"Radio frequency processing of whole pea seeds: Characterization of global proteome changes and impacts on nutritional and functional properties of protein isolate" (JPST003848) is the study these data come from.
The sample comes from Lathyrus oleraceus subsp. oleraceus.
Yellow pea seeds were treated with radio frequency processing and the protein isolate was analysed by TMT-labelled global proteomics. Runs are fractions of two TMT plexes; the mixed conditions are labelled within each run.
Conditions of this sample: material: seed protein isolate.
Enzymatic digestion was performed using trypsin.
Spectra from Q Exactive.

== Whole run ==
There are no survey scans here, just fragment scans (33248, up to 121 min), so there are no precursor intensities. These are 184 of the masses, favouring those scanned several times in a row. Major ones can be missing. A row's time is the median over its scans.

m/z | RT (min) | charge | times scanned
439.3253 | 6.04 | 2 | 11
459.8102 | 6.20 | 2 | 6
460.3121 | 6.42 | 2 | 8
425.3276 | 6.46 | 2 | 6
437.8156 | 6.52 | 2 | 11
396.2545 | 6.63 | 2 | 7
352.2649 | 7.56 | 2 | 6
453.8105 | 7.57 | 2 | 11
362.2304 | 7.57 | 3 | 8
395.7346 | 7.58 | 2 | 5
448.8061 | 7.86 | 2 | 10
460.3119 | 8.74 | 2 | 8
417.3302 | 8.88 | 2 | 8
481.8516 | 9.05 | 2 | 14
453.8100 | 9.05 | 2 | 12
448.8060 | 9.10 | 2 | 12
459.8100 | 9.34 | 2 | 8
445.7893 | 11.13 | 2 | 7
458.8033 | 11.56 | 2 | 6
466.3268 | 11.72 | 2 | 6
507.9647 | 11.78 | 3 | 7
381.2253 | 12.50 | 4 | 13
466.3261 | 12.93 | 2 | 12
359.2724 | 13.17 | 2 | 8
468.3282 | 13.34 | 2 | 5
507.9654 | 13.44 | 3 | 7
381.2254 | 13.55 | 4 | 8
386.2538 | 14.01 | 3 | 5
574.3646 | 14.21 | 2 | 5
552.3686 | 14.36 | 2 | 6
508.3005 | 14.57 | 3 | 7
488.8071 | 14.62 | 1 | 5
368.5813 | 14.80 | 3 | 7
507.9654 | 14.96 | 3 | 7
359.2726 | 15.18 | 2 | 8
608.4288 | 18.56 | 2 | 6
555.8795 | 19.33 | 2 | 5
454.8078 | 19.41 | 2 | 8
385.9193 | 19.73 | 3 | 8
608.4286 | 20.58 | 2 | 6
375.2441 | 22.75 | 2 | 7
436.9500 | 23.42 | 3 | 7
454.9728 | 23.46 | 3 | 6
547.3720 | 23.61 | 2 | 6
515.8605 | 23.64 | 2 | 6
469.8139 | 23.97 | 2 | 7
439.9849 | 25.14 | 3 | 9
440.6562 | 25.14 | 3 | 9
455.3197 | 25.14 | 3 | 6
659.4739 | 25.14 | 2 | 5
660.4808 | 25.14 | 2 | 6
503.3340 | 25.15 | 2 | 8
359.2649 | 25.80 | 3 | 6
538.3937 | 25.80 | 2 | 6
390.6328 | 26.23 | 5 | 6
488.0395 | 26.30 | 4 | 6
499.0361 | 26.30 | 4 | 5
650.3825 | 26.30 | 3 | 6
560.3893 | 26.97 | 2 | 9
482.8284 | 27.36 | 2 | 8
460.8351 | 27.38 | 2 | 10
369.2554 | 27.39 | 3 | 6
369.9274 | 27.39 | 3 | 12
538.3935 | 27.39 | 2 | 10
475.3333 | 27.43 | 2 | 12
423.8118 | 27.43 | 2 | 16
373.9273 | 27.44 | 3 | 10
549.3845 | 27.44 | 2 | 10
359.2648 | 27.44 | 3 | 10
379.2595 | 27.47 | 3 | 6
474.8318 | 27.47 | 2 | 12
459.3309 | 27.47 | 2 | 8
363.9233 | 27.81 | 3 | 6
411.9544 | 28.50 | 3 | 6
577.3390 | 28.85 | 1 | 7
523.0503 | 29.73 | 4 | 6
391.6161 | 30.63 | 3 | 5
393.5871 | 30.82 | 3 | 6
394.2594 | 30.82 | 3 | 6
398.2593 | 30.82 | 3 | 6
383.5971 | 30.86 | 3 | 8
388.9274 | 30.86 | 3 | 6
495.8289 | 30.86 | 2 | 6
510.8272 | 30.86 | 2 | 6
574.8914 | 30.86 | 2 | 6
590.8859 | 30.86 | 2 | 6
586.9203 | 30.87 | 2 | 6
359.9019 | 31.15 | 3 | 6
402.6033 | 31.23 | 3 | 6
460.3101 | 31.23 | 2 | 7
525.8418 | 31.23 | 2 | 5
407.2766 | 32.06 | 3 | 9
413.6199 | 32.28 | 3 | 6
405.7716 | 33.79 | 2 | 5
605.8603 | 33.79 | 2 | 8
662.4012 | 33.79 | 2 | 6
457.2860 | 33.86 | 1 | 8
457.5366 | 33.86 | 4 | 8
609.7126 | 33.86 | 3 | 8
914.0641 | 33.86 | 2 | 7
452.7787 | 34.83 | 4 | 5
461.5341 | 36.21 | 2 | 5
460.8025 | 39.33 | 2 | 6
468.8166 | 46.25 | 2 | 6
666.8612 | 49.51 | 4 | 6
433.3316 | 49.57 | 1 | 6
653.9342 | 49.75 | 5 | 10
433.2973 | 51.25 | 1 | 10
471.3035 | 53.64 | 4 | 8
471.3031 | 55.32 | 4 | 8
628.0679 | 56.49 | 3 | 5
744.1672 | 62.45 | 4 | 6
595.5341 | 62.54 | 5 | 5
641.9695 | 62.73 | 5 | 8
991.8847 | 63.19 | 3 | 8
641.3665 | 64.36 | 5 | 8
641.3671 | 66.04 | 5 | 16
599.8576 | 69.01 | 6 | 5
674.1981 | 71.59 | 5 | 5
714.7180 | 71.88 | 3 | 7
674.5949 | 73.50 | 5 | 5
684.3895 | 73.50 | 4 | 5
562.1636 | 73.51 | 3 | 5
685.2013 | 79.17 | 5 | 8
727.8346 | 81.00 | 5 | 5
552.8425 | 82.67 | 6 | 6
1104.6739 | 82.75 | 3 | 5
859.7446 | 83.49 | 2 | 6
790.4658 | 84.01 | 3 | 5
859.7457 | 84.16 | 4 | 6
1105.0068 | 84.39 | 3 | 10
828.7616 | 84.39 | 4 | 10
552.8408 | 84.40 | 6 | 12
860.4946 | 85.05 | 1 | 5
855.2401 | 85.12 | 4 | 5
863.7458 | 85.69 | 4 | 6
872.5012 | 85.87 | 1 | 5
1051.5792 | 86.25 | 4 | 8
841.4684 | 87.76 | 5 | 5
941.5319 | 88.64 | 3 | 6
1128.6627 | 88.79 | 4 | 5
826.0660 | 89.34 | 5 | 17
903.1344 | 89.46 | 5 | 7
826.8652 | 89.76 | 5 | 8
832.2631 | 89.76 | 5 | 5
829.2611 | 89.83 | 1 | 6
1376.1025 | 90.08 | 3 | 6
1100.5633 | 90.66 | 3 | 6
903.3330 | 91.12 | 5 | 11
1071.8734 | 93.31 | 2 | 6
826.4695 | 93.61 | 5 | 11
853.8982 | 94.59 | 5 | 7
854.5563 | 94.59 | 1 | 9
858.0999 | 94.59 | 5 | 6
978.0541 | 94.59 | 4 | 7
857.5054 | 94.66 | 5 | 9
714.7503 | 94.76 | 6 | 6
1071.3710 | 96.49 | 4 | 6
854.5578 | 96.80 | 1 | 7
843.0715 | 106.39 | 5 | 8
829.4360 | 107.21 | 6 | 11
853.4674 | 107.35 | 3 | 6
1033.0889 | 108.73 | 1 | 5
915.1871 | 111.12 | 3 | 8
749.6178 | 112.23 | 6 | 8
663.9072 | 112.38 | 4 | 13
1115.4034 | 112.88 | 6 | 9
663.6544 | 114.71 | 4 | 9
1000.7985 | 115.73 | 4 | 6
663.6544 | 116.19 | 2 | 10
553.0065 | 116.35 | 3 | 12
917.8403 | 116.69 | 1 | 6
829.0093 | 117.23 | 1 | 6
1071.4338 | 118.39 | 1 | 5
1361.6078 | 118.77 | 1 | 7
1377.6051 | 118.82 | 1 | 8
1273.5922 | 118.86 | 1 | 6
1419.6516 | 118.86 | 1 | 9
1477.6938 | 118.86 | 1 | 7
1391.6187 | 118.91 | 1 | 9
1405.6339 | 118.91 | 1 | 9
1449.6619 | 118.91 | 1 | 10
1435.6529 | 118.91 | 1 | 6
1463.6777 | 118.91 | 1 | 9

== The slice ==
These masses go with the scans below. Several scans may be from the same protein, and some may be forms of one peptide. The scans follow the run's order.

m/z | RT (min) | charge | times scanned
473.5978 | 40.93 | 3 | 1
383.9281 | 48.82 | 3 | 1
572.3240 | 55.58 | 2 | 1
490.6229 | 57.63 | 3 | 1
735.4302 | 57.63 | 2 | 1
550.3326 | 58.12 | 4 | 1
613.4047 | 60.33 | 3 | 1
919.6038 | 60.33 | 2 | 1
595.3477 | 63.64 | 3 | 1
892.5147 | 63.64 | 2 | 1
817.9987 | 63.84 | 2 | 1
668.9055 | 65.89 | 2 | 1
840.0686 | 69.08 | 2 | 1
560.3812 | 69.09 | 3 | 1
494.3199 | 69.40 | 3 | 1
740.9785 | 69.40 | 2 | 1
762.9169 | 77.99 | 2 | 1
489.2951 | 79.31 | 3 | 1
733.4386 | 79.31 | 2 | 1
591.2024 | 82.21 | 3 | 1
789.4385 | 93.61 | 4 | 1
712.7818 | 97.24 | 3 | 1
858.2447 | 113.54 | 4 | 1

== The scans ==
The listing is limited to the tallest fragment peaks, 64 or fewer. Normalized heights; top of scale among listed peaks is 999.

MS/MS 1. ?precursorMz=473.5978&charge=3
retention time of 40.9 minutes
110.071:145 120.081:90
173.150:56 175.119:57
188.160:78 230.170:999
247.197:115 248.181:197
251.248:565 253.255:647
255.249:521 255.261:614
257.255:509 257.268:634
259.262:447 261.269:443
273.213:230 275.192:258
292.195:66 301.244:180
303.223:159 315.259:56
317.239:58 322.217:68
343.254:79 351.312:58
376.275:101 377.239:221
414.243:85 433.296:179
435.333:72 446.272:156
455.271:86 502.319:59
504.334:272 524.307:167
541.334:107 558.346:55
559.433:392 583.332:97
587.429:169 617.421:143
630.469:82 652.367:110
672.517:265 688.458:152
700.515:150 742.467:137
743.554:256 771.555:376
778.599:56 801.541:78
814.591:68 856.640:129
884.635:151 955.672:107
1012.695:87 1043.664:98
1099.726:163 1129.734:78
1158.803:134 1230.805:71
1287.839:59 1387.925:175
Peaks accounted for:
| m/z | ion |
|---|---|
| 175.119 | y1 +R |
| 446.272 | y4 +ASL |
| 583.332 | y5 +H |
| 377.239 | b1 +[TMT6plex]-F |
| 524.307 | b2 +F |
| 652.367 | b3 +Q |
| 110.071 | H immonium |
| 120.081 | F immonium |
| 230.170 | whole tag |
Candidates:
1) [TMT6plex]-FFQSPHASLR (prob. 90%)
From: Transportin-1 (KIW84_066257, A0A9D4WHM3)

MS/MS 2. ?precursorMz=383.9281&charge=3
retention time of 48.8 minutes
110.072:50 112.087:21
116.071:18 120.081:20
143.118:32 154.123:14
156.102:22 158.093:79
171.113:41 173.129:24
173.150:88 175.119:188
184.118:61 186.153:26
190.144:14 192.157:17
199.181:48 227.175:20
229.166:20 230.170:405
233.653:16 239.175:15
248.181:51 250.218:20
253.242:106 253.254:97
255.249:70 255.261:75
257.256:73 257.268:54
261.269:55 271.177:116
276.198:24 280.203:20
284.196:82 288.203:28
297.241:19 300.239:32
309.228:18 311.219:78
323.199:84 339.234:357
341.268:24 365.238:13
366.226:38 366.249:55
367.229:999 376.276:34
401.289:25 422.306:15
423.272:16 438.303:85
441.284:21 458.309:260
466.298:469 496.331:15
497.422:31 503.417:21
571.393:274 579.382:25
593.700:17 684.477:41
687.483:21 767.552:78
Peaks accounted for:
| m/z | ion |
|---|---|
| 175.119 | y1 +R |
| 288.203 | y2 +L |
| 401.289 | y3 +L |
| 458.309 | y4 +G |
| 571.393 | y5 +L |
| 684.477 | y6 +L |
| 367.229 | b1 +[TMT6plex]-H |
| 184.118 | b1²⁺ |
| 466.298 | b2 +V |
| 233.653 | b2²⁺ |
| 579.382 | b3 +L |
| 158.093 | y1-NH3 |
| 271.177 | y2-NH3 |
| 441.284 | y4-NH3 |
| 339.234 | a1 |
| 438.303 | a2 |
| 143.118 | internal-LG-CO |
| 171.113 | internal-LG |
| 199.181 | internal-LL-CO |
| 227.175 | internal-LL |
| 284.196 | internal-LLG |
| 110.072 | H immonium |
| 112.087 | R-NH3 immonium |
| 230.170 | whole tag |
Candidates:
1) [TMT6plex]-HVLLGLLR (prob. 75%)
2) [TMT6plex]-HVILGLLR (prob. 25%)
Mass alone cannot separate the I and L versions.
From: Transportin-1 (KIW84_066257, A0A9D4WHM3)

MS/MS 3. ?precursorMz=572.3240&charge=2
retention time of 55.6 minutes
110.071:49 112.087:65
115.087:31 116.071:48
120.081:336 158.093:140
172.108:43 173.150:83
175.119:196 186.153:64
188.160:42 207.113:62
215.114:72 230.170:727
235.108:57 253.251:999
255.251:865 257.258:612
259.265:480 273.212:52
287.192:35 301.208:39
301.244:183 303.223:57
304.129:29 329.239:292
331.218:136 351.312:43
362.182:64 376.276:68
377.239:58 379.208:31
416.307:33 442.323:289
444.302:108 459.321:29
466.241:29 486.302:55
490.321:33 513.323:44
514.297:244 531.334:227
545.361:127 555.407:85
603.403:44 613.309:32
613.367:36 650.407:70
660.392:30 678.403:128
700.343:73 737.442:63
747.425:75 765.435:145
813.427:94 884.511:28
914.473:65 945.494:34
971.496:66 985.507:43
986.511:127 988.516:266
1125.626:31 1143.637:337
Peaks accounted for:
| m/z | ion |
|---|---|
| 175.119 | y1 +R |
| 379.208 | y3 +FG |
| 466.241 | y4 +S |
| 613.309 | y5 +F |
| 700.343 | y6 +S |
| 813.427 | y7 +L |
| 331.218 | b1 +[TMT6plex]-T |
| 444.302 | b2 +L |
| 531.334 | b3 +S |
| 678.403 | b4 +F |
| 765.435 | b5 +S |
| 158.093 | y1-NH3 |
| 215.114 | y2-NH3 |
| 362.182 | y3-NH3 |
| 513.323 | b3-H2O |
| 660.392 | b4-H2O |
| 747.425 | b5-H2O |
| 303.223 | a1 |
| 416.307 | a2 |
| 650.407 | a4 |
| 737.442 | a5 |
| 1143.637 | p |
| 112.087 | R-NH3 immonium |
| 120.081 | F immonium |
| 230.170 | whole tag |
Candidates:
1) [TMT6plex]-TLSFSFGR (prob. 99%)
From: Fructose-bisphosphate aldolase, cytoplasmic isozyme 2 (P46257)

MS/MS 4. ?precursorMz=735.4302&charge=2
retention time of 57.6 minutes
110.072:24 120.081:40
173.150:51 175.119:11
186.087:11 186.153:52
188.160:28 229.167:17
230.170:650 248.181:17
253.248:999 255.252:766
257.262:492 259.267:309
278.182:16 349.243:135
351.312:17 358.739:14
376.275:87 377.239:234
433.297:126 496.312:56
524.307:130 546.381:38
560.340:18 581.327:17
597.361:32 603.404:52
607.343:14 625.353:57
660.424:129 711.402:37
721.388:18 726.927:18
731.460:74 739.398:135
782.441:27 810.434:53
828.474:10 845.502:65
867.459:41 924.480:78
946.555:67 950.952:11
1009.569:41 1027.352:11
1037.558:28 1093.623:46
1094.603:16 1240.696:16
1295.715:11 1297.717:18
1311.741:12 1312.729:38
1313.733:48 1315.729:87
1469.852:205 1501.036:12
Peaks accounted for:
| m/z | ion |
|---|---|
| 376.275 | y1 +K[TMT6plex] |
| 433.297 | y2 +G |
| 546.381 | y3 +L |
| 603.404 | y4 +G |
| 660.424 | y5 +G |
| 731.460 | y6 +A |
| 845.502 | y7 +N |
| 946.555 | y8 +T |
| 1093.623 | y9 +F |
| 377.239 | b1 +[TMT6plex]-F |
| 524.307 | b2 +F |
| 625.353 | b3 +T |
| 739.398 | b4 +N |
| 810.434 | b5 +A |
| 867.459 | b6 +G |
| 924.480 | b7 +G |
| 1037.558 | b8 +L |
| 828.474 | y7-NH3 |
| 607.343 | b3-H2O |
| 721.388 | b4-H2O |
| 349.243 | a1 |
| 496.312 | a2 |
| 597.361 | a3 |
| 711.402 | a4 |
| 782.441 | a5 |
| 1009.569 | a8 |
| 1469.852 | p |
| 186.087 | internal-AGG |
| 120.081 | F immonium |
| 230.170 | whole tag |
Candidates:
1) [TMT6plex]-FFTNAGGLGK[TMT6plex] (prob. 99%)
From: phosphoglucomutase (alpha-D-glucose-1,6-bisphosphate-dependent) (KIW84_064953, A0A9D5A9R0)

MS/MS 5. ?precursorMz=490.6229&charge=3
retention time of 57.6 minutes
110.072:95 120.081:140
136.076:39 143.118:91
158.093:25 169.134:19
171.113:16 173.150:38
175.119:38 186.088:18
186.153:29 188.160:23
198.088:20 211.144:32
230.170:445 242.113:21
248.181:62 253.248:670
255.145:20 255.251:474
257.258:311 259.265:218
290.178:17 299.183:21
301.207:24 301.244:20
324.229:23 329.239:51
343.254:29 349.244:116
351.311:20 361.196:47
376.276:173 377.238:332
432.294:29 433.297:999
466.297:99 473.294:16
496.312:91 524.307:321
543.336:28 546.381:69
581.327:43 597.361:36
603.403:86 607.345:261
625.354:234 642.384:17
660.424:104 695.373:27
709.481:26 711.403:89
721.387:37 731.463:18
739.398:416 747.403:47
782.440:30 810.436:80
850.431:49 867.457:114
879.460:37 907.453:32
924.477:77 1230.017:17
Same neutral mass as scan 4, in a different charge state and at about the same time. The peaks in common include that scan's b6, b7, y1, y2, y3, y4, y5 and y6.
Peaks accounted for:
| m/z | ion |
|---|---|
| 376.276 | y1 +K[TMT6plex] |
| 433.297 | y2 +G |
| 546.381 | y3 +L |
| 603.403 | y4 +G |
| 660.424 | y5 +G |
| 731.463 | y6 +A |
| 377.238 | b1 +[TMT6plex]-F |
| 524.307 | b2 +F |
| 625.354 | b3 +T |
| 739.398 | b4 +N |
| 810.436 | b5 +A |
| 867.457 | b6 +G |
| 924.477 | b7 +G |
| 607.345 | b3-H2O |
| 721.387 | b4-H2O |
| 850.431 | b6-NH3 |
| 907.453 | b7-NH3 |
| 349.244 | a1 |
| 496.312 | a2 |
| 597.361 | a3 |
| 711.403 | a4 |
| 782.440 | a5 |
| 143.118 | internal-GL-CO |
| 158.093 | internal-NA-CO |
| 171.113 | internal-GL |
| 186.088 | internal-NA |
| 120.081 | F immonium |
| 230.170 | whole tag |
Candidates:
1) [TMT6plex]-FFTNAGGLGK[TMT6plex] (prob. 99%)
From: phosphoglucomutase (alpha-D-glucose-1,6-bisphosphate-dependent) (KIW84_064953, A0A9D5A9R0)

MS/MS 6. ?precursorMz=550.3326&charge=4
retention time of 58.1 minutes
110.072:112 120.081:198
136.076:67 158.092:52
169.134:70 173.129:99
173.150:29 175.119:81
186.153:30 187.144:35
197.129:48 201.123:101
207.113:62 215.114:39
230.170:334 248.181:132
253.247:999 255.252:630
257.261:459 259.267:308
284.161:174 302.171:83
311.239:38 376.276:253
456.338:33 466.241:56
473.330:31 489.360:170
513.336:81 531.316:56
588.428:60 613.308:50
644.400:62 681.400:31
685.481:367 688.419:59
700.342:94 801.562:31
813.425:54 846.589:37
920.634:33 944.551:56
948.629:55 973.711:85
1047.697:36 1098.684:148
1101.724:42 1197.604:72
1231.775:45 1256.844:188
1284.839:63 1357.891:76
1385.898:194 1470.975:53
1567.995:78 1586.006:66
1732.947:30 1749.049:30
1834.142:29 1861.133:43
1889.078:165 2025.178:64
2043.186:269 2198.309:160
Against scan 3, the neutral mass is about 1054.67 Da heavier. Shared peaks include scan 3's y1, y4, y5, y6 and y7. Moved by the same mass: scan 3's b1 to 1385.898 (b6 here), b3 to 1586.006 (b8 here).
Peaks accounted for:
| m/z | ion |
|---|---|
| 175.119 | y1 +R |
| 466.241 | y4 +SFG |
| 613.308 | y5 +F |
| 700.342 | y6 +S |
| 813.425 | y7 +L |
| 1197.604 | y10 +PWT |
| 1284.839 | b5 |
| 1385.898 | b6 +T |
| 1586.006 | b8 +LS |
| 158.092 | y1-NH3 |
| 215.114 | y2-NH3 |
| 1567.995 | b8-H2O |
| 973.711 | a3 |
| 1256.844 | a5 |
| 1357.891 | a6 |
| 2198.309 | p |
| 120.081 | F immonium |
| 230.170 | whole tag |
Candidates:
1) [TMT6plex]-GK[TMT6plex]K[TMT6plex]PWTLSFSFGR (prob. 99%)
From: Fructose-bisphosphate aldolase, cytoplasmic isozyme 2 (P46257)

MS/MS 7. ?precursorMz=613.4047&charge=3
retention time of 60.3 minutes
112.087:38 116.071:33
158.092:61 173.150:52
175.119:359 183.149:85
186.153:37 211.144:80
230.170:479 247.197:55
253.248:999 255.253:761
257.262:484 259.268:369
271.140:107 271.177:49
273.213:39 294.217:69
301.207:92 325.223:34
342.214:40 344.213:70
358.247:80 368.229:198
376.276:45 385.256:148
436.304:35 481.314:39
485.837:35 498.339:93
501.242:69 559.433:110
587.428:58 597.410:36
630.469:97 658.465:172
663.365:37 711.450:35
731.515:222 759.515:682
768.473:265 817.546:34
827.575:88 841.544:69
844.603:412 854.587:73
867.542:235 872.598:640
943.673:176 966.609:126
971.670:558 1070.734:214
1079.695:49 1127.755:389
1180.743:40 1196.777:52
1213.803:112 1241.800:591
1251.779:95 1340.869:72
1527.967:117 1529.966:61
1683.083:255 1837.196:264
Peaks accounted for:
| m/z | ion |
|---|---|
| 175.119 | y1 +R |
| 385.256 | y3 +PL |
| 498.339 | y4 +L |
| 597.410 | y5 +V |
| 711.450 | y6 +N |
| 768.473 | y7 +G |
| 867.542 | y8 +V |
| 966.609 | y9 +V |
| 1079.695 | y10 +L |
| 1180.743 | y11 +T |
| 1251.779 | y12 +A |
| 587.428 | b1 +[TMT6plex]-K[TMT6plex] |
| 294.217 | b1²⁺ |
| 658.465 | b2 +A |
| 759.515 | b3 +T |
| 872.598 | b4 +L |
| 971.670 | b5 +V |
| 1070.734 | b6 +V |
| 1127.755 | b7 +G |
| 1241.800 | b8 +N |
| 1340.869 | b9 +V |
| 158.092 | y1-NH3 |
| 271.177 | y2-NH3 |
| 368.229 | y3-NH3 |
| 481.314 | y4-NH3 |
| 854.587 | b4-H2O |
| 559.433 | a1 |
| 630.469 | a2 |
| 731.515 | a3 |
| 844.603 | a4 |
| 943.673 | a5 |
| 1213.803 | a8 |
| 183.149 | internal-LP-CO |
| 211.144 | internal-LP |
| 271.140 | internal-VGN |
| 112.087 | R-NH3 immonium |
| 230.170 | whole tag |
Candidates:
1) [TMT6plex]-K[TMT6plex]ATLVVGNVLPLR (prob. 99%)
From: 60S ribosomal protein L8-3 (KIW84_033644, A0A9D4XWB9)

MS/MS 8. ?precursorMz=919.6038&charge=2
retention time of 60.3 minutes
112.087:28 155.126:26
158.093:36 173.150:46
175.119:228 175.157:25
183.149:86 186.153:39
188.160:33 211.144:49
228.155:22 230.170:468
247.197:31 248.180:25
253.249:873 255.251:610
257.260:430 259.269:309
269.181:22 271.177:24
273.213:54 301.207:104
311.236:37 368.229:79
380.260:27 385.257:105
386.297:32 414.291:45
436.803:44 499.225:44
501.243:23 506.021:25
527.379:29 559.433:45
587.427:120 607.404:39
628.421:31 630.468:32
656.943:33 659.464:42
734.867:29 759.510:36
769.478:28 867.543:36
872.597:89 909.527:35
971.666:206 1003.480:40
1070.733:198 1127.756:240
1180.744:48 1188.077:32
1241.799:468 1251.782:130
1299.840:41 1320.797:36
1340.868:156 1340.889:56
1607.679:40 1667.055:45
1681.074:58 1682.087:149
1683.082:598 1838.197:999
The same neutral mass as scan 7, in a different charge state and at about the same time. Shared peaks include that scan's b7, b8, b9, y1, y3, y8, y11 and y12.
Peaks accounted for:
| m/z | ion |
|---|---|
| 175.119 | y1 +R |
| 385.257 | y3 +PL |
| 867.543 | y8 |
| 1180.744 | y11 +TLV |
| 1251.782 | y12 +A |
| 587.427 | b1 +[TMT6plex]-K[TMT6plex] |
| 759.510 | b3 +AT |
| 872.597 | b4 +L |
| 971.666 | b5 +V |
| 1070.733 | b6 +V |
| 1127.756 | b7 +G |
| 1241.799 | b8 +N |
| 1340.868 | b9 +V |
| 158.093 | y1-NH3 |
| 271.177 | y2-NH3 |
| 368.229 | y3-NH3 |
| 559.433 | a1 |
| 630.468 | a2 |
| 1838.197 | p |
| 112.087 | R-NH3 immonium |
| 230.170 | whole tag |
Candidates:
1) [TMT6plex]-K[TMT6plex]ATLVVGNVLPLR (prob. 99%)
From: 60S ribosomal protein L8-3 (KIW84_033644, A0A9D4XWB9)

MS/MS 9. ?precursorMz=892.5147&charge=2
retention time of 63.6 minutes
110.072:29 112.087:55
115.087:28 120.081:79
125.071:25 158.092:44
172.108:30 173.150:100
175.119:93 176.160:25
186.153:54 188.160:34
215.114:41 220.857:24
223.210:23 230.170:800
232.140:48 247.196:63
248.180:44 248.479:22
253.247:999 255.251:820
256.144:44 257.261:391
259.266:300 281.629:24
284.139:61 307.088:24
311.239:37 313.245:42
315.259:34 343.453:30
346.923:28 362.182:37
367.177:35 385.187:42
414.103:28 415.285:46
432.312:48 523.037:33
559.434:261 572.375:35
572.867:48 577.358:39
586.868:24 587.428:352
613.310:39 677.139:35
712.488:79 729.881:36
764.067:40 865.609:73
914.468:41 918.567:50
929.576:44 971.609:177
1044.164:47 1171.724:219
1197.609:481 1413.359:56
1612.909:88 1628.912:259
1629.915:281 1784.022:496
Against scan 6, the neutral mass is about 414.29 Da lighter. The peaks in common include scan 6's y1, y5 and y10. Moved by the same mass: that scan's b6 to 971.609 (b4 here), b8 to 1171.724 (b6 here).
Peaks accounted for:
| m/z | ion |
|---|---|
| 175.119 | y1 +R |
| 232.140 | y2 +G |
| 613.310 | y5 +FSF |
| 914.468 | y8 +TLS |
| 1197.609 | y10 +PW |
| 587.428 | b1 +[TMT6plex]-K[TMT6plex] |
| 971.609 | b4 +PWT |
| 1171.724 | b6 +LS |
| 158.092 | y1-NH3 |
| 215.114 | y2-NH3 |
| 362.182 | y3-NH3 |
| 577.358 | b6-H2O²⁺ |
| 559.434 | a1 |
| 1784.022 | p |
| 367.177 | internal-PWT-H2O |
| 385.187 | internal-PWT |
| 112.087 | R-NH3 immonium |
| 120.081 | F immonium |
| 230.170 | whole tag |
Candidates:
1) [TMT6plex]-K[TMT6plex]PWTLSFSFGR (prob. 99%)
From: Fructose-bisphosphate aldolase, cytoplasmic isozyme 2 (P46257)

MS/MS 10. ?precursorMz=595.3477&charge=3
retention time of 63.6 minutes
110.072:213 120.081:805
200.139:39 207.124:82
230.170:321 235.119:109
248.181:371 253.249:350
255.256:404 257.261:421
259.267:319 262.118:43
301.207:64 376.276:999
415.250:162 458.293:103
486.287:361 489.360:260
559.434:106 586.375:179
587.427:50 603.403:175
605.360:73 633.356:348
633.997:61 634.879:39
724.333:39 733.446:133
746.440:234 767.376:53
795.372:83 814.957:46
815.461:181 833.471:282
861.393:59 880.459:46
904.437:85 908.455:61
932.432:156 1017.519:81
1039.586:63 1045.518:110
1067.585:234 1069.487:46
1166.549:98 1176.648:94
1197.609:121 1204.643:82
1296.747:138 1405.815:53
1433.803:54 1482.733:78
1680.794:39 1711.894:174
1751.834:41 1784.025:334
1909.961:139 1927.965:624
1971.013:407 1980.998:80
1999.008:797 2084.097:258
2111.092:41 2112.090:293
Peaks accounted for:
| m/z | ion |
|---|---|
| 1197.609 | y10 |
| 587.427 | b1 +[TMT6plex]-K[TMT6plex] |
| 586.375 | b6²⁺ |
| 1405.815 | b8 +FS |
| 559.434 | a1 |
| 1784.025 | p |
| 120.081 | F immonium |
| 230.170 | whole tag |
Candidates:
1) [TMT6plex]-K[TMT6plex]PWTLSFSFGR (prob. 90%)
From: Fructose-bisphosphate aldolase, cytoplasmic isozyme 2 (P46257)

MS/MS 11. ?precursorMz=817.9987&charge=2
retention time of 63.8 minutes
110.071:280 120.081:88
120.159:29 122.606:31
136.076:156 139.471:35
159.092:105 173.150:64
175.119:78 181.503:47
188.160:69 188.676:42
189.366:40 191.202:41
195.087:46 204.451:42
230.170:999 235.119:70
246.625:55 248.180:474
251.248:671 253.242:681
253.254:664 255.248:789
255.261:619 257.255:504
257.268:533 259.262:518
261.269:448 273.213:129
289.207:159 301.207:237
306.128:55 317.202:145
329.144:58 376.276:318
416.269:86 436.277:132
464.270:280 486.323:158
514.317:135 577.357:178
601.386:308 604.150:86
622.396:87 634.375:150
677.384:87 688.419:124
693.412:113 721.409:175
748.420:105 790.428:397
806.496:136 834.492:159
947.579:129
Peaks accounted for:
| m/z | ion |
|---|---|
| 376.276 | y1 +K[TMT6plex] |
| 601.386 | y3 +PQ |
| 688.419 | y4 +S |
| 301.207 | b1 +[TMT6plex]-A |
| 464.270 | b2 +Y |
| 577.357 | b3 +L |
| 634.375 | b4 +G |
| 721.409 | b5 +S |
| 834.492 | b6 +L |
| 947.579 | b7 +L |
| 486.323 | y2-H2O |
| 273.213 | a1 |
| 436.277 | a2 |
| 693.412 | a5 |
| 806.496 | a6 |
| 136.076 | Y immonium |
| 230.170 | whole tag |
Candidates:
1) [TMT6plex]-AYLGSLLSPQK[TMT6plex] (prob. 99%)
From: Pumilio 2 (KIW84_057883, A0A9D4X2B1)

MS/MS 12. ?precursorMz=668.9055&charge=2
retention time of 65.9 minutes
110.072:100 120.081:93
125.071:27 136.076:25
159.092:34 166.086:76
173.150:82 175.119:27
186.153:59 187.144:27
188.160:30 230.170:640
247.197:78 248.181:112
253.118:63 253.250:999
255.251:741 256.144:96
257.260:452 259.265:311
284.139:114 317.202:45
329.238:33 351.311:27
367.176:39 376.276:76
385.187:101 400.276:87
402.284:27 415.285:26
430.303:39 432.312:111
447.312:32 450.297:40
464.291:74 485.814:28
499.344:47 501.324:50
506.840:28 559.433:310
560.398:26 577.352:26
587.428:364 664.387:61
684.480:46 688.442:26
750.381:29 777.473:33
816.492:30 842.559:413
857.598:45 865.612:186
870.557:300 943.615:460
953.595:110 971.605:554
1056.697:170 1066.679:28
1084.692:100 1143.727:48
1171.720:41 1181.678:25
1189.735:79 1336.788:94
Relative to scan 9, the neutral mass is about 447.22 Da lighter. Shared peaks include that scan's b1, b4 and b6. Shifted by that mass: scan 9's y5 to 166.086 (y1 here), y10 to 750.381 (y6 here).
Peaks accounted for:
| m/z | ion |
|---|---|
| 166.086 | y1 +F |
| 253.118 | y2 +S |
| 750.381 | y6 |
| 587.428 | b1 +[TMT6plex]-K[TMT6plex] |
| 684.480 | b2 +P |
| 870.557 | b3 +W |
| 971.605 | b4 +T |
| 1084.692 | b5 +L |
| 1171.720 | b6 +S |
| 953.595 | b4-H2O |
| 1066.679 | b5-H2O |
| 559.433 | a1 |
| 842.559 | a3 |
| 943.615 | a4 |
| 1056.697 | a5 |
| 1143.727 | a6 |
| 367.176 | internal-PWT-H2O |
| 385.187 | internal-PWT |
| 120.081 | F immonium |
| 159.092 | W immonium |
| 230.170 | whole tag |
Candidates:
1) [TMT6plex]-K[TMT6plex]PWTLSF (prob. 98%)
From: Fructose-bisphosphate aldolase, cytoplasmic isozyme 2 (P46257)

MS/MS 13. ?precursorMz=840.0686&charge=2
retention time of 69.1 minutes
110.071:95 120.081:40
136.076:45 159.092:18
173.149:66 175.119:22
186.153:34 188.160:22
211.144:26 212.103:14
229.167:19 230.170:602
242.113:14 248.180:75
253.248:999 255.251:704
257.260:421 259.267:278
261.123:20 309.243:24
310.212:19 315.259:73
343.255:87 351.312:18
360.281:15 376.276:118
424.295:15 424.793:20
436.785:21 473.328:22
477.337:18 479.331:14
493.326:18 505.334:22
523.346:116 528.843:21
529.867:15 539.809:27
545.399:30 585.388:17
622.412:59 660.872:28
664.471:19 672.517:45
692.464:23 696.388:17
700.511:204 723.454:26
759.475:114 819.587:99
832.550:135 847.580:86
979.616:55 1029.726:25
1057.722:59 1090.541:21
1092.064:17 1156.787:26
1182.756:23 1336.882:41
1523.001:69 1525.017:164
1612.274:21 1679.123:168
Peaks accounted for:
| m/z | ion |
|---|---|
| 376.276 | y1 +K[TMT6plex] |
| 523.346 | y2 +F |
| 622.412 | y3 +V |
| 832.550 | y5 +PL |
| 979.616 | y6 +F |
| 1336.882 | y7 +K[TMT6plex] |
| 343.255 | b1 +[TMT6plex]-I |
| 700.511 | b2 +K[TMT6plex] |
| 847.580 | b3 +F |
| 1057.722 | b5 +PL |
| 1156.787 | b6 +V |
| 505.334 | y2-H2O |
| 315.259 | a1 |
| 672.517 | a2 |
| 819.587 | a3 |
| 1029.726 | a5 |
| 1679.123 | p |
| 310.212 | internal-PLV |
| 120.081 | F immonium |
| 230.170 | whole tag |
Candidates:
1) [TMT6plex]-IK[TMT6plex]FPLVFK[TMT6plex] (prob. 99%)
From: 60S ribosomal protein L18a-2 (KIW84_015067, A0A9D5GZV6)

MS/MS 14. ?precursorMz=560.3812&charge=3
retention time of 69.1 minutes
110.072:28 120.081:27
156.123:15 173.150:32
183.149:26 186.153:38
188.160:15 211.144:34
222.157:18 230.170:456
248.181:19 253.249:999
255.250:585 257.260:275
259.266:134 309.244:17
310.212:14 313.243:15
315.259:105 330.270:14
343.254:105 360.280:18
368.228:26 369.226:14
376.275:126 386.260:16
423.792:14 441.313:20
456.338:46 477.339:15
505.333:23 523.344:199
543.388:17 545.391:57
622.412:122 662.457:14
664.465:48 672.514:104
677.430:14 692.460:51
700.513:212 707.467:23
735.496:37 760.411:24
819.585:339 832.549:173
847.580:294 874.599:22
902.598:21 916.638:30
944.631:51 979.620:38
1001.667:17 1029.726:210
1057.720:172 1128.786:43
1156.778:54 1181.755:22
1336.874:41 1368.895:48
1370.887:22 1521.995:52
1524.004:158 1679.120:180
The same neutral mass as scan 13, in a different charge state and at about the same time. Recurring here: that scan's b5, b6, y1, y2, y3, y5, y6 and y7.
Peaks accounted for:
| m/z | ion |
|---|---|
| 376.275 | y1 +K[TMT6plex] |
| 523.344 | y2 +F |
| 622.412 | y3 +V |
| 735.496 | y4 +L |
| 832.549 | y5 +P |
| 979.620 | y6 +F |
| 1336.874 | y7 +K[TMT6plex] |
| 343.254 | b1 +[TMT6plex]-I |
| 700.513 | b2 +K[TMT6plex] |
| 847.580 | b3 +F |
| 944.631 | b4 +P |
| 1057.720 | b5 +L |
| 1156.778 | b6 +V |
| 505.333 | y2-H2O |
| 315.259 | a1 |
| 672.514 | a2 |
| 819.585 | a3 |
| 916.638 | a4 |
| 1029.726 | a5 |
| 1128.786 | a6 |
| 1679.120 | p |
| 310.212 | internal-PLV |
| 120.081 | F immonium |
| 230.170 | whole tag |
Candidates:
1) [TMT6plex]-IK[TMT6plex]FPLVFK[TMT6plex] (prob. 99%)
From: 60S ribosomal protein L18a-2 (KIW84_015067, A0A9D5GZV6)

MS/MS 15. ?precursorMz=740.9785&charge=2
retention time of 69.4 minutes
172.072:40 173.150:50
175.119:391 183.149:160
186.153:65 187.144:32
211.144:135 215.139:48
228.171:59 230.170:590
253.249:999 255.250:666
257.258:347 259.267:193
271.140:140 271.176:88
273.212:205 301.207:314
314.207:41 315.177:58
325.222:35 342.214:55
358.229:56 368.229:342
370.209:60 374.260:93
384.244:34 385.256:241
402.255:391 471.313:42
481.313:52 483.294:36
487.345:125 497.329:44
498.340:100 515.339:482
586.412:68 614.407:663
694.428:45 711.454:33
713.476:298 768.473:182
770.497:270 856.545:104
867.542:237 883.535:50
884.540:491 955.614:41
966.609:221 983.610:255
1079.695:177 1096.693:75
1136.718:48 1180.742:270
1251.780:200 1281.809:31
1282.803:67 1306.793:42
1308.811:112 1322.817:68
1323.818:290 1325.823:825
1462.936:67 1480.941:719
Compared with scan 7, the neutral mass is about 357.25 Da lighter. Shared peaks include that scan's y3, y4, y6, y7, y8, y9, y10 and y11. Moved by the same mass: scan 7's b2 to 301.207 (b1 here), b3 to 402.255 (b2 here), b4 to 515.339 (b3 here), b5 to 614.407 (b4 here), b6 to 713.476 (b5 here).
Peaks accounted for:
| m/z | ion |
|---|---|
| 175.119 | y1 +R |
| 385.256 | y3 +PL |
| 498.340 | y4 +L |
| 711.454 | y6 +NV |
| 768.473 | y7 +G |
| 867.542 | y8 +V |
| 966.609 | y9 +V |
| 1079.695 | y10 +L |
| 1180.742 | y11 +T |
| 301.207 | b1 +[TMT6plex]-A |
| 402.255 | b2 +T |
| 515.339 | b3 +L |
| 614.407 | b4 +V |
| 713.476 | b5 +V |
| 770.497 | b6 +G |
| 884.540 | b7 +N |
| 983.610 | b8 +V |
| 1096.693 | b9 +L |
| 271.176 | y2-NH3 |
| 368.229 | y3-NH3 |
| 481.313 | y4-NH3 |
| 694.428 | y6-NH3 |
| 384.244 | b2-H2O |
| 497.329 | b3-H2O |
| 273.212 | a1 |
| 374.260 | a2 |
| 487.345 | a3 |
| 586.412 | a4 |
| 856.545 | a7 |
| 955.614 | a8 |
| 1480.941 | p |
| 172.072 | internal-GN |
| 183.149 | internal-LP-CO |
| 187.144 | internal-TL-CO |
| 211.144 | internal-LP |
| 215.139 | internal-TL |
| 271.140 | internal-VGN |
| 314.207 | internal-TLV |
| 370.209 | internal-VVGN |
| 230.170 | whole tag |
Candidates:
1) [TMT6plex]-ATLVVGNVLPLR (prob. 99%)
From: 60S ribosomal protein L8-3 (KIW84_033644, A0A9D4XWB9)

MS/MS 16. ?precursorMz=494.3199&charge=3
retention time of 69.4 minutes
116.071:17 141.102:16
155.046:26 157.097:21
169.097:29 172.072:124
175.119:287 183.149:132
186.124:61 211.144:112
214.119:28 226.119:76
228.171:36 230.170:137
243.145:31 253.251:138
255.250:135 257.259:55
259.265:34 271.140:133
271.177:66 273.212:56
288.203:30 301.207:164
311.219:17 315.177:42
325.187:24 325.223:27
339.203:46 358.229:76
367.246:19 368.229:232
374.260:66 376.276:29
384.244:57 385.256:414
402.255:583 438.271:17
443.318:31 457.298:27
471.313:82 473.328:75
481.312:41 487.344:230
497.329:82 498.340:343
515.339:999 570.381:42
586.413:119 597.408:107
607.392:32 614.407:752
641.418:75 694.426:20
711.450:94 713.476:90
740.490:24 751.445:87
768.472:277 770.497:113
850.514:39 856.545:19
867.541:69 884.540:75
The same neutral mass as scan 15, at another charge and at about the same time. Shared peaks include that scan's b6, b7, y1, y3, y4, y6, y7 and y8.
Peaks accounted for:
| m/z | ion |
|---|---|
| 175.119 | y1 +R |
| 288.203 | y2 +L |
| 385.256 | y3 +P |
| 498.340 | y4 +L |
| 597.408 | y5 +V |
| 711.450 | y6 +N |
| 768.472 | y7 +G |
| 867.541 | y8 +V |
| 301.207 | b1 +[TMT6plex]-A |
| 402.255 | b2 +T |
| 515.339 | b3 +L |
| 614.407 | b4 +V |
| 713.476 | b5 +V |
| 770.497 | b6 +G |
| 884.540 | b7 +N |
| 271.177 | y2-NH3 |
| 367.246 | y3-H2O |
| 368.229 | y3-NH3 |
| 481.312 | y4-NH3 |
| 694.426 | y6-NH3 |
| 751.445 | y7-NH3 |
| 850.514 | y8-NH3 |
| 384.244 | b2-H2O |
| 497.329 | b3-H2O |
| 273.212 | a1 |
| 374.260 | a2 |
| 487.344 | a3 |
| 586.413 | a4 |
| 856.545 | a7 |
| 157.097 | internal-VG |
| 172.072 | internal-GN |
| 183.149 | internal-LP-CO |
| 186.124 | internal-NV-CO |
| 211.144 | internal-LP |
| 214.119 | internal-NV |
| 271.140 | internal-VGN |
| 230.170 | whole tag |
Candidates:
1) [TMT6plex]-ATLVVGNVLPLR (prob. 99%)
From: 60S ribosomal protein L8-3 (KIW84_033644, A0A9D4XWB9)

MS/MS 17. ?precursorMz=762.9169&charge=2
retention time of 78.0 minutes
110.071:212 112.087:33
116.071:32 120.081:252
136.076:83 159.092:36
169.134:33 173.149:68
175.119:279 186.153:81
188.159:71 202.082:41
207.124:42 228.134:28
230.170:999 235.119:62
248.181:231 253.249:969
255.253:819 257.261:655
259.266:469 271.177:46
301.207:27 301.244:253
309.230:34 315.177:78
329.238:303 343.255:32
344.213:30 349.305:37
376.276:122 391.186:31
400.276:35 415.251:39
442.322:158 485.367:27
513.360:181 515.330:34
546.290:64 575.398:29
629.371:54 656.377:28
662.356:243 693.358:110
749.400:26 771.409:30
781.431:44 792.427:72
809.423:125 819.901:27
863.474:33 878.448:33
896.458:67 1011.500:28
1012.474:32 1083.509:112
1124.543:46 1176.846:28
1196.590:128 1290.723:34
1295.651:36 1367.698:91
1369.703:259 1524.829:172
Peaks accounted for:
| m/z | ion |
|---|---|
| 175.119 | y1 +R |
| 515.330 | y4 +NLL |
| 629.371 | y5 +N |
| 863.474 | y7 +FS |
| 1012.474 | y8 +C[+45.9877] |
| 1083.509 | y9 +A |
| 1196.590 | y10 +L |
| 329.238 | b1 +[+229.1629]-V |
| 442.322 | b2 +L |
| 513.360 | b3 +A |
| 662.356 | b4 +C[+45.9877] |
| 809.423 | b5 +F |
| 896.458 | b6 +S |
| 1124.543 | b8 +NN |
| 271.177 | y2-NH3 |
| 878.448 | b6-H2O |
| 301.244 | a1 |
| 485.367 | a3 |
| 781.431 | a5 |
| 1524.829 | p |
| 112.087 | R-NH3 immonium |
| 120.081 | F immonium |
| 230.170 | whole tag |
Candidates:
1) [+229.1629]-VLAC[+45.9877]FSNNLLR (prob. 90%)
From: UDP-glucuronate decarboxylase (KIW84_074518, A0A9D4VSL6)

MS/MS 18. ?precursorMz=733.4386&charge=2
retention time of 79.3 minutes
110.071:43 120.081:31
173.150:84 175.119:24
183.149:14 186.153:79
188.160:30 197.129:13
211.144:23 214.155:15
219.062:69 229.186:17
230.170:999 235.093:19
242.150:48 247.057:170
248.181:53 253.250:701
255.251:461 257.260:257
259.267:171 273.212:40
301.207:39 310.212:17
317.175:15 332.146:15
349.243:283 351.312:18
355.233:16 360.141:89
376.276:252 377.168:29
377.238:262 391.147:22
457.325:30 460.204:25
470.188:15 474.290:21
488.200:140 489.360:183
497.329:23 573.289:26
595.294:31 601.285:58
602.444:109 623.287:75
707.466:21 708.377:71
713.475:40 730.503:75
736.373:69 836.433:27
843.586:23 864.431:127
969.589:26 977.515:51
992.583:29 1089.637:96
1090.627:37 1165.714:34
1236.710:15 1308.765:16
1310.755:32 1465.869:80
Peaks accounted for:
| m/z | ion |
|---|---|
| 376.276 | y1 +K[+229.1629] |
| 489.360 | y2 +I |
| 602.444 | y3 +I |
| 730.503 | y4 +Q |
| 843.586 | y5 +I |
| 992.583 | y6 +C[+45.9877] |
| 1089.637 | y7 +P |
| 377.238 | b1 +[+229.1629]-F |
| 474.290 | b2 +P |
| 623.287 | b3 +C[+45.9877] |
| 736.373 | b4 +I |
| 864.431 | b5 +Q |
| 977.515 | b6 +I |
| 713.475 | y4-NH3 |
| 349.243 | a1 |
| 595.294 | a3 |
| 708.377 | a4 |
| 836.433 | a5 |
| 1465.869 | p |
| 355.233 | internal-IQI |
| 360.141 | internal-PC[+45.9877]I |
| 391.147 | internal-C[+45.9877]IQ |
| 488.200 | internal-PC[+45.9877]IQ |
| 601.285 | internal-PC[+45.9877]IQI |
| 120.081 | F immonium |
| 230.170 | whole tag |
Candidates:
1) [+229.1629]-FPC[+45.9877]IQIIK[+229.1629] (prob. 90%)
From: 60S ribosomal protein L18a-2 (KIW84_015067, A0A9D5GZV6)

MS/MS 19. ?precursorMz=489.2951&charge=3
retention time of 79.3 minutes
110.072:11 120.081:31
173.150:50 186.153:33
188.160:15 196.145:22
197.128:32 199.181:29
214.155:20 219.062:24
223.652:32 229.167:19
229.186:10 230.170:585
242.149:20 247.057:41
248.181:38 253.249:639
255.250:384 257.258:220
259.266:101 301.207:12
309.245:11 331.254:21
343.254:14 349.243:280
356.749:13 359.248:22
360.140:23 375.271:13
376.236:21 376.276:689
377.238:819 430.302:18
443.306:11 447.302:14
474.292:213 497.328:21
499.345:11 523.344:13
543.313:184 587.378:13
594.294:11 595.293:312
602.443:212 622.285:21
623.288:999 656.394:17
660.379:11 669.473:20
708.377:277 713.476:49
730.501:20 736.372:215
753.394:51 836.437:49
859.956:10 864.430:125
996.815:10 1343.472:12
The same neutral mass as scan 18, in a different charge state and at about the same time. Recurring here: that scan's b1, b2, b3, b4, b5, y1, y3 and y4.
Peaks accounted for:
| m/z | ion |
|---|---|
| 376.276 | y1 +K[+229.1629] |
| 602.443 | y3 +II |
| 730.501 | y4 +Q |
| 377.238 | b1 +[+229.1629]-F |
| 474.292 | b2 +P |
| 623.288 | b3 +C[+45.9877] |
| 736.372 | b4 +I |
| 864.430 | b5 +Q |
| 359.248 | y1-NH3 |
| 713.476 | y4-NH3 |
| 349.243 | a1 |
| 595.293 | a3 |
| 708.377 | a4 |
| 836.437 | a5 |
| 214.155 | internal-IQ-CO |
| 219.062 | internal-PC[+45.9877]-CO |
| 242.149 | internal-IQ |
| 247.057 | internal-PC[+45.9877] |
| 360.140 | internal-PC[+45.9877]I |
| 120.081 | F immonium |
| 230.170 | whole tag |
Candidates:
1) [+229.1629]-FPC[+45.9877]IQIIK[+229.1629] (prob. 90%)
From: 60S ribosomal protein L18a-2 (KIW84_015067, A0A9D5GZV6)

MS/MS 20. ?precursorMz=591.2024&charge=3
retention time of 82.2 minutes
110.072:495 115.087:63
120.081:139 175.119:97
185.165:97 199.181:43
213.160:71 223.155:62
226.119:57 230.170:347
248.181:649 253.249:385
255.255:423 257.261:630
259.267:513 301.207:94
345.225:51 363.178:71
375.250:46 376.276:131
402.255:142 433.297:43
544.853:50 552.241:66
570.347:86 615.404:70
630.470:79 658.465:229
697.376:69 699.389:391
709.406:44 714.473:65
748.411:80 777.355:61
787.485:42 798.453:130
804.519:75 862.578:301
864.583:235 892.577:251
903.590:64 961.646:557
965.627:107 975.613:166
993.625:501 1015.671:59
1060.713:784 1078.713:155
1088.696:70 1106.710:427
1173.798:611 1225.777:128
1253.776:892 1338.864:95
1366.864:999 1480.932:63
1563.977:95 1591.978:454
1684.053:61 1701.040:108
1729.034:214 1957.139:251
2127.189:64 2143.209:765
Peaks accounted for: none made
Candidates: not identified

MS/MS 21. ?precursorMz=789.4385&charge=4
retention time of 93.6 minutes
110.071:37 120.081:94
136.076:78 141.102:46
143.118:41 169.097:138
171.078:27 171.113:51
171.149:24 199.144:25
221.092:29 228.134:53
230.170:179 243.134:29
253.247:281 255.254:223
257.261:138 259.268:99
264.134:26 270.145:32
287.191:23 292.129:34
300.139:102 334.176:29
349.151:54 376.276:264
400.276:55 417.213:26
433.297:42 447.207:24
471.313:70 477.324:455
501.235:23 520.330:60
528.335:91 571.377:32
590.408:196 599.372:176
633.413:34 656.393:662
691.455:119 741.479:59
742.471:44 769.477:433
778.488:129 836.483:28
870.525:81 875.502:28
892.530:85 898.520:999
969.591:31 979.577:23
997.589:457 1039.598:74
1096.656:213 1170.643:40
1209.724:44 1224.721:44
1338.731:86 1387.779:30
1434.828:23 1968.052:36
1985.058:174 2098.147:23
Peaks accounted for:
| m/z | ion |
|---|---|
| 376.276 | y1 +K[TMT6plex] |
| 477.324 | y2 +T |
| 590.408 | y3 +L |
| 691.455 | y4 +T |
| 778.488 | y5 +S |
| 892.530 | y6 +N |
| 1039.598 | y7 +F |
| 1170.643 | y8 +M |
| 1338.731 | y10 +PA |
| 287.191 | b1 +[TMT6plex]-G |
| 400.276 | b2 +L |
| 471.313 | b3 +A |
| 528.335 | b4 +G |
| 599.372 | b5 +A |
| 656.393 | b6 +G |
| 769.477 | b7 +L |
| 898.520 | b8 +E |
| 997.589 | b9 +V |
| 1096.656 | b10 +V |
| 1224.721 | b11 +Q |
| 1387.779 | b12 +Y |
| 875.502 | y6-NH3 |
| 979.577 | b9-H2O |
| 1968.052 | b19-NH3 |
| 571.377 | a5 |
| 741.479 | a7 |
| 870.525 | a8 |
| 969.591 | a9 |
| 141.102 | internal-PA-CO |
| 143.118 | internal-GL-CO |
| 169.097 | internal-PA |
| 171.113 | internal-GL |
| 171.149 | internal-VV-CO |
| 199.144 | internal-VV |
| 221.092 | internal-YG |
| 228.134 | internal-VQ |
| 243.134 | internal-LE |
| 264.134 | internal-QY-CO |
| 270.145 | internal-TPA |
| 292.129 | internal-QY |
| 300.139 | internal-PAM |
| 334.176 | internal-YGL |
| 349.151 | internal-QYG |
| 447.207 | internal-PAMF |
| 120.081 | F immonium |
| 136.076 | Y immonium |
| 230.170 | whole tag |
Candidates:
1) [TMT6plex]-GLAGAGLEVVQYGLASTPAMFNSTLTK[TMT6plex] (prob. 99%)
From: phosphoglucomutase (alpha-D-glucose-1,6-bisphosphate-dependent) (KIW84_064953, A0A9D5A9R0)

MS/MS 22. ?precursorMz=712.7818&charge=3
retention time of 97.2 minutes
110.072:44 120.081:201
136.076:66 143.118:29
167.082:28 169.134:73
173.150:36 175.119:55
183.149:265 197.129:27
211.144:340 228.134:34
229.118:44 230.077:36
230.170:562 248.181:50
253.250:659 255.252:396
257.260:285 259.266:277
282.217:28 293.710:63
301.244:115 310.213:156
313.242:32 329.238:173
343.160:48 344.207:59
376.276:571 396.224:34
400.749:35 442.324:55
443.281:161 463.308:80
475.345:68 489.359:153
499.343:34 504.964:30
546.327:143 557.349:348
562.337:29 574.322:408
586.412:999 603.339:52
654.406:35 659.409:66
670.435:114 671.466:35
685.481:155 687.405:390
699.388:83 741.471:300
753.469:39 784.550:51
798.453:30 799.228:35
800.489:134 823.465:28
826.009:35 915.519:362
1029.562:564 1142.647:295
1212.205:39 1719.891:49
Peaks accounted for:
| m/z | ion |
|---|---|
| 376.276 | y1 +K[TMT6plex] |
| 489.359 | y2 +I |
| 586.412 | y3 +P |
| 293.710 | y3²⁺ |
| 685.481 | y4 +V |
| 784.550 | y5 +V |
| 329.238 | b1 +[TMT6plex]-V |
| 443.281 | b2 +N |
| 574.322 | b3 +M |
| 687.405 | b4 +I |
| 800.489 | b5 +L |
| 915.519 | b6 +D |
| 1029.562 | b7 +N |
| 1142.647 | b8 +L |
| 301.244 | a1 |
| 546.327 | a3 |
| 659.409 | a4 |
| 169.134 | internal-VP-CO |
| 183.149 | internal-LP-CO |
| 197.129 | internal-VP |
| 211.144 | internal-LP |
| 228.134 | internal-NL |
| 229.118 | internal-LD |
| 230.077 | internal-DN |
| 310.213 | internal-PLV |
| 343.160 | internal-LDN |
| 230.170 | whole tag |
Candidates:
1) [TMT6plex]-VNMILDNLPLVVPIK[TMT6plex] (prob. 99%)
From: Transmembrane 9 superfamily member (KIW84_051133, A0A9D5AD52)

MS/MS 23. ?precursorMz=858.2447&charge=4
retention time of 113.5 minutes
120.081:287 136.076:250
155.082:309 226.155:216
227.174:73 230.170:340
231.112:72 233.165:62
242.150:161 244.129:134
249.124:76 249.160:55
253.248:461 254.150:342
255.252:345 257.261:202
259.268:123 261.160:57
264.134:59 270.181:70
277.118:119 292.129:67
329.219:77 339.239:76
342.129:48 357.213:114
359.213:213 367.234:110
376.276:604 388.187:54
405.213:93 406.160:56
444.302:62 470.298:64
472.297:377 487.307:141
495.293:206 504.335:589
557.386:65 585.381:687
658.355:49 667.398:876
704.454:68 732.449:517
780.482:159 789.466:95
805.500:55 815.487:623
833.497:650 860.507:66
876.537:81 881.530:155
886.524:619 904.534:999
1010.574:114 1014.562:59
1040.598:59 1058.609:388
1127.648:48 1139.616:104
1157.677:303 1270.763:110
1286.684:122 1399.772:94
Peaks accounted for:
| m/z | ion |
|---|---|
| 376.276 | y1 +K[TMT6plex] |
| 504.335 | y2 +Q |
| 667.398 | y3 +Y |
| 780.482 | y4 +L |
| 881.530 | y5 +T |
| 1010.574 | y6 +E |
| 1139.616 | y7 +E |
| 1286.684 | y8 +F |
| 1399.772 | y9 +L |
| 359.213 | b1 +[TMT6plex]-E |
| 472.297 | b2 +L |
| 585.381 | b3 +L |
| 732.449 | b4 +F |
| 833.497 | b5 +T |
| 904.534 | b6 +A |
| 1058.609 | b8 +PG |
| 1157.677 | b9 +V |
| 1270.763 | b10 +L |
| 487.307 | y2-NH3 |
| 815.487 | b5-H2O |
| 886.524 | b6-H2O |
| 1040.598 | b8-H2O |
| 444.302 | a2 |
| 557.386 | a3 |
| 704.454 | a4 |
| 805.500 | a5 |
| 876.537 | a6 |
| 155.082 | internal-PG |
| 227.174 | internal-LL |
| 231.112 | internal-FT-H2O |
| 233.165 | internal-LF-CO |
| 242.150 | internal-LQ |
| 244.129 | internal-SGV |
| 249.124 | internal-FT |
| 254.150 | internal-PGV |
| 261.160 | internal-LF |
| 264.134 | internal-QY-CO |
| 270.181 | internal-GVL |
| 277.118 | internal-FE |
| 292.129 | internal-QY |
| 357.213 | internal-LSGV |
| 367.234 | internal-PGVL |
| 405.213 | internal-LQY |
| 406.160 | internal-FEE |
| 495.293 | internal-PGVLQ |
| 658.355 | internal-PGVLQY |
| 120.081 | F immonium |
| 136.076 | Y immonium |
| 230.170 | whole tag |
Candidates:
1) [TMT6plex]-ELLFTAPGVLQYLSGVILFEETLYQK[TMT6plex] (prob. 99%)
From: a variant or close relative of Fructose-bisphosphate aldolase, cytoplasmic isozyme 2 (P46257)

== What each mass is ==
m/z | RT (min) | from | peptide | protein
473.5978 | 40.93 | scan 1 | [TMT6plex]-FFQSPHASLR | Transportin-1 (A0A9D4WHM3)
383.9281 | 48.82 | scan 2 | [TMT6plex]-HVLLGLLR (I or L uncertain) | Transportin-1 (A0A9D4WHM3)
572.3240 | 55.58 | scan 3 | [TMT6plex]-TLSFSFGR | Fructose-bisphosphate aldolase, cytoplasmic isozyme 2 (P46257)
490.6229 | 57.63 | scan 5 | [TMT6plex]-FFTNAGGLGK[TMT6plex] | phosphoglucomutase (alpha-D-glucose-1,6-bisphosphate-dependent) (A0A9D5A9R0)
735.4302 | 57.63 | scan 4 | [TMT6plex]-FFTNAGGLGK[TMT6plex] | phosphoglucomutase (alpha-D-glucose-1,6-bisphosphate-dependent) (A0A9D5A9R0)
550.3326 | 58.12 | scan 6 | [TMT6plex]-GK[TMT6plex]K[TMT6plex]PWTLSFSFGR | Fructose-bisphosphate aldolase, cytoplasmic isozyme 2 (P46257)
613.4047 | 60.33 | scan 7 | [TMT6plex]-K[TMT6plex]ATLVVGNVLPLR | 60S ribosomal protein L8-3 (A0A9D4XWB9)
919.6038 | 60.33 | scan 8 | [TMT6plex]-K[TMT6plex]ATLVVGNVLPLR | 60S ribosomal protein L8-3 (A0A9D4XWB9)
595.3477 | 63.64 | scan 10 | [TMT6plex]-K[TMT6plex]PWTLSFSFGR | Fructose-bisphosphate aldolase, cytoplasmic isozyme 2 (P46257)
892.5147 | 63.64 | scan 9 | [TMT6plex]-K[TMT6plex]PWTLSFSFGR | Fructose-bisphosphate aldolase, cytoplasmic isozyme 2 (P46257)
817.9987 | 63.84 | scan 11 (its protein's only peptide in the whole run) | [TMT6plex]-AYLGSLLSPQK[TMT6plex] | Pumilio 2 (A0A9D4X2B1) (rests on one peptide)
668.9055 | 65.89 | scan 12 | [TMT6plex]-K[TMT6plex]PWTLSF | Fructose-bisphosphate aldolase, cytoplasmic isozyme 2 (P46257)
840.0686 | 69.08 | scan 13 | [TMT6plex]-IK[TMT6plex]FPLVFK[TMT6plex] | 60S ribosomal protein L18a-2 (A0A9D5GZV6)
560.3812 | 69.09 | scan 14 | [TMT6plex]-IK[TMT6plex]FPLVFK[TMT6plex] | 60S ribosomal protein L18a-2 (A0A9D5GZV6)
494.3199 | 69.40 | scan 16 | [TMT6plex]-ATLVVGNVLPLR | 60S ribosomal protein L8-3 (A0A9D4XWB9)
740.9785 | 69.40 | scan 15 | [TMT6plex]-ATLVVGNVLPLR | 60S ribosomal protein L8-3 (A0A9D4XWB9)
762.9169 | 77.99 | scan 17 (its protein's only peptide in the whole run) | [+229.1629]-VLAC[+45.9877]FSNNLLR | UDP-glucuronate decarboxylase (A0A9D4VSL6) (rests on one peptide)
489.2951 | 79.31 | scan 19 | [+229.1629]-FPC[+45.9877]IQIIK[+229.1629] | 60S ribosomal protein L18a-2 (A0A9D5GZV6)
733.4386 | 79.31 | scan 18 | [+229.1629]-FPC[+45.9877]IQIIK[+229.1629] | 60S ribosomal protein L18a-2 (A0A9D5GZV6)
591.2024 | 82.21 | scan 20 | unknown | -
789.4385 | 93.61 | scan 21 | [TMT6plex]-GLAGAGLEVVQYGLASTPAMFNSTLTK[TMT6plex] | phosphoglucomutase (alpha-D-glucose-1,6-bisphosphate-dependent) (A0A9D5A9R0)
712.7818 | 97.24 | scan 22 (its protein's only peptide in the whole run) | [TMT6plex]-VNMILDNLPLVVPIK[TMT6plex] | Transmembrane 9 superfamily member (A0A9D5AD52) (rests on one peptide)
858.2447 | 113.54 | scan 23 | [TMT6plex]-ELLFTAPGVLQYLSGVILFEETLYQK[TMT6plex] | a variant or close relative of Fructose-bisphosphate aldolase, cytoplasmic isozyme 2 (P46257)

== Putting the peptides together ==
- Scans 1 and 2: 2 peptides of Transportin-1 (KIW84_066257, A0A9D4WHM3). These scans cover residues 188-197 and 480-487 of its 892 residues.
- Scans 3, 6, 9, 10, 12 and 23: 5 peptides of Fructose-bisphosphate aldolase, cytoplasmic isozyme 2 (P46257) or of its close relatives.
- Scans 4, 5 and 21: 2 peptides of phosphoglucomutase (alpha-D-glucose-1,6-bisphosphate-dependent) (KIW84_064953, A0A9D5A9R0). These scans cover residues 167-193 and 221-230 of its 618 residues.
- Scans 7, 8, 15 and 16: 2 peptides of 60S ribosomal protein L8-3 (KIW84_033644, A0A9D4XWB9). These scans cover residues 93-105 of its 259 residues.
- Scans 13, 14, 18 and 19: 2 peptides of 60S ribosomal protein L18a-2 (KIW84_015067, A0A9D5GZV6). These scans cover residues 153-160 and 182-189 of its 211 residues.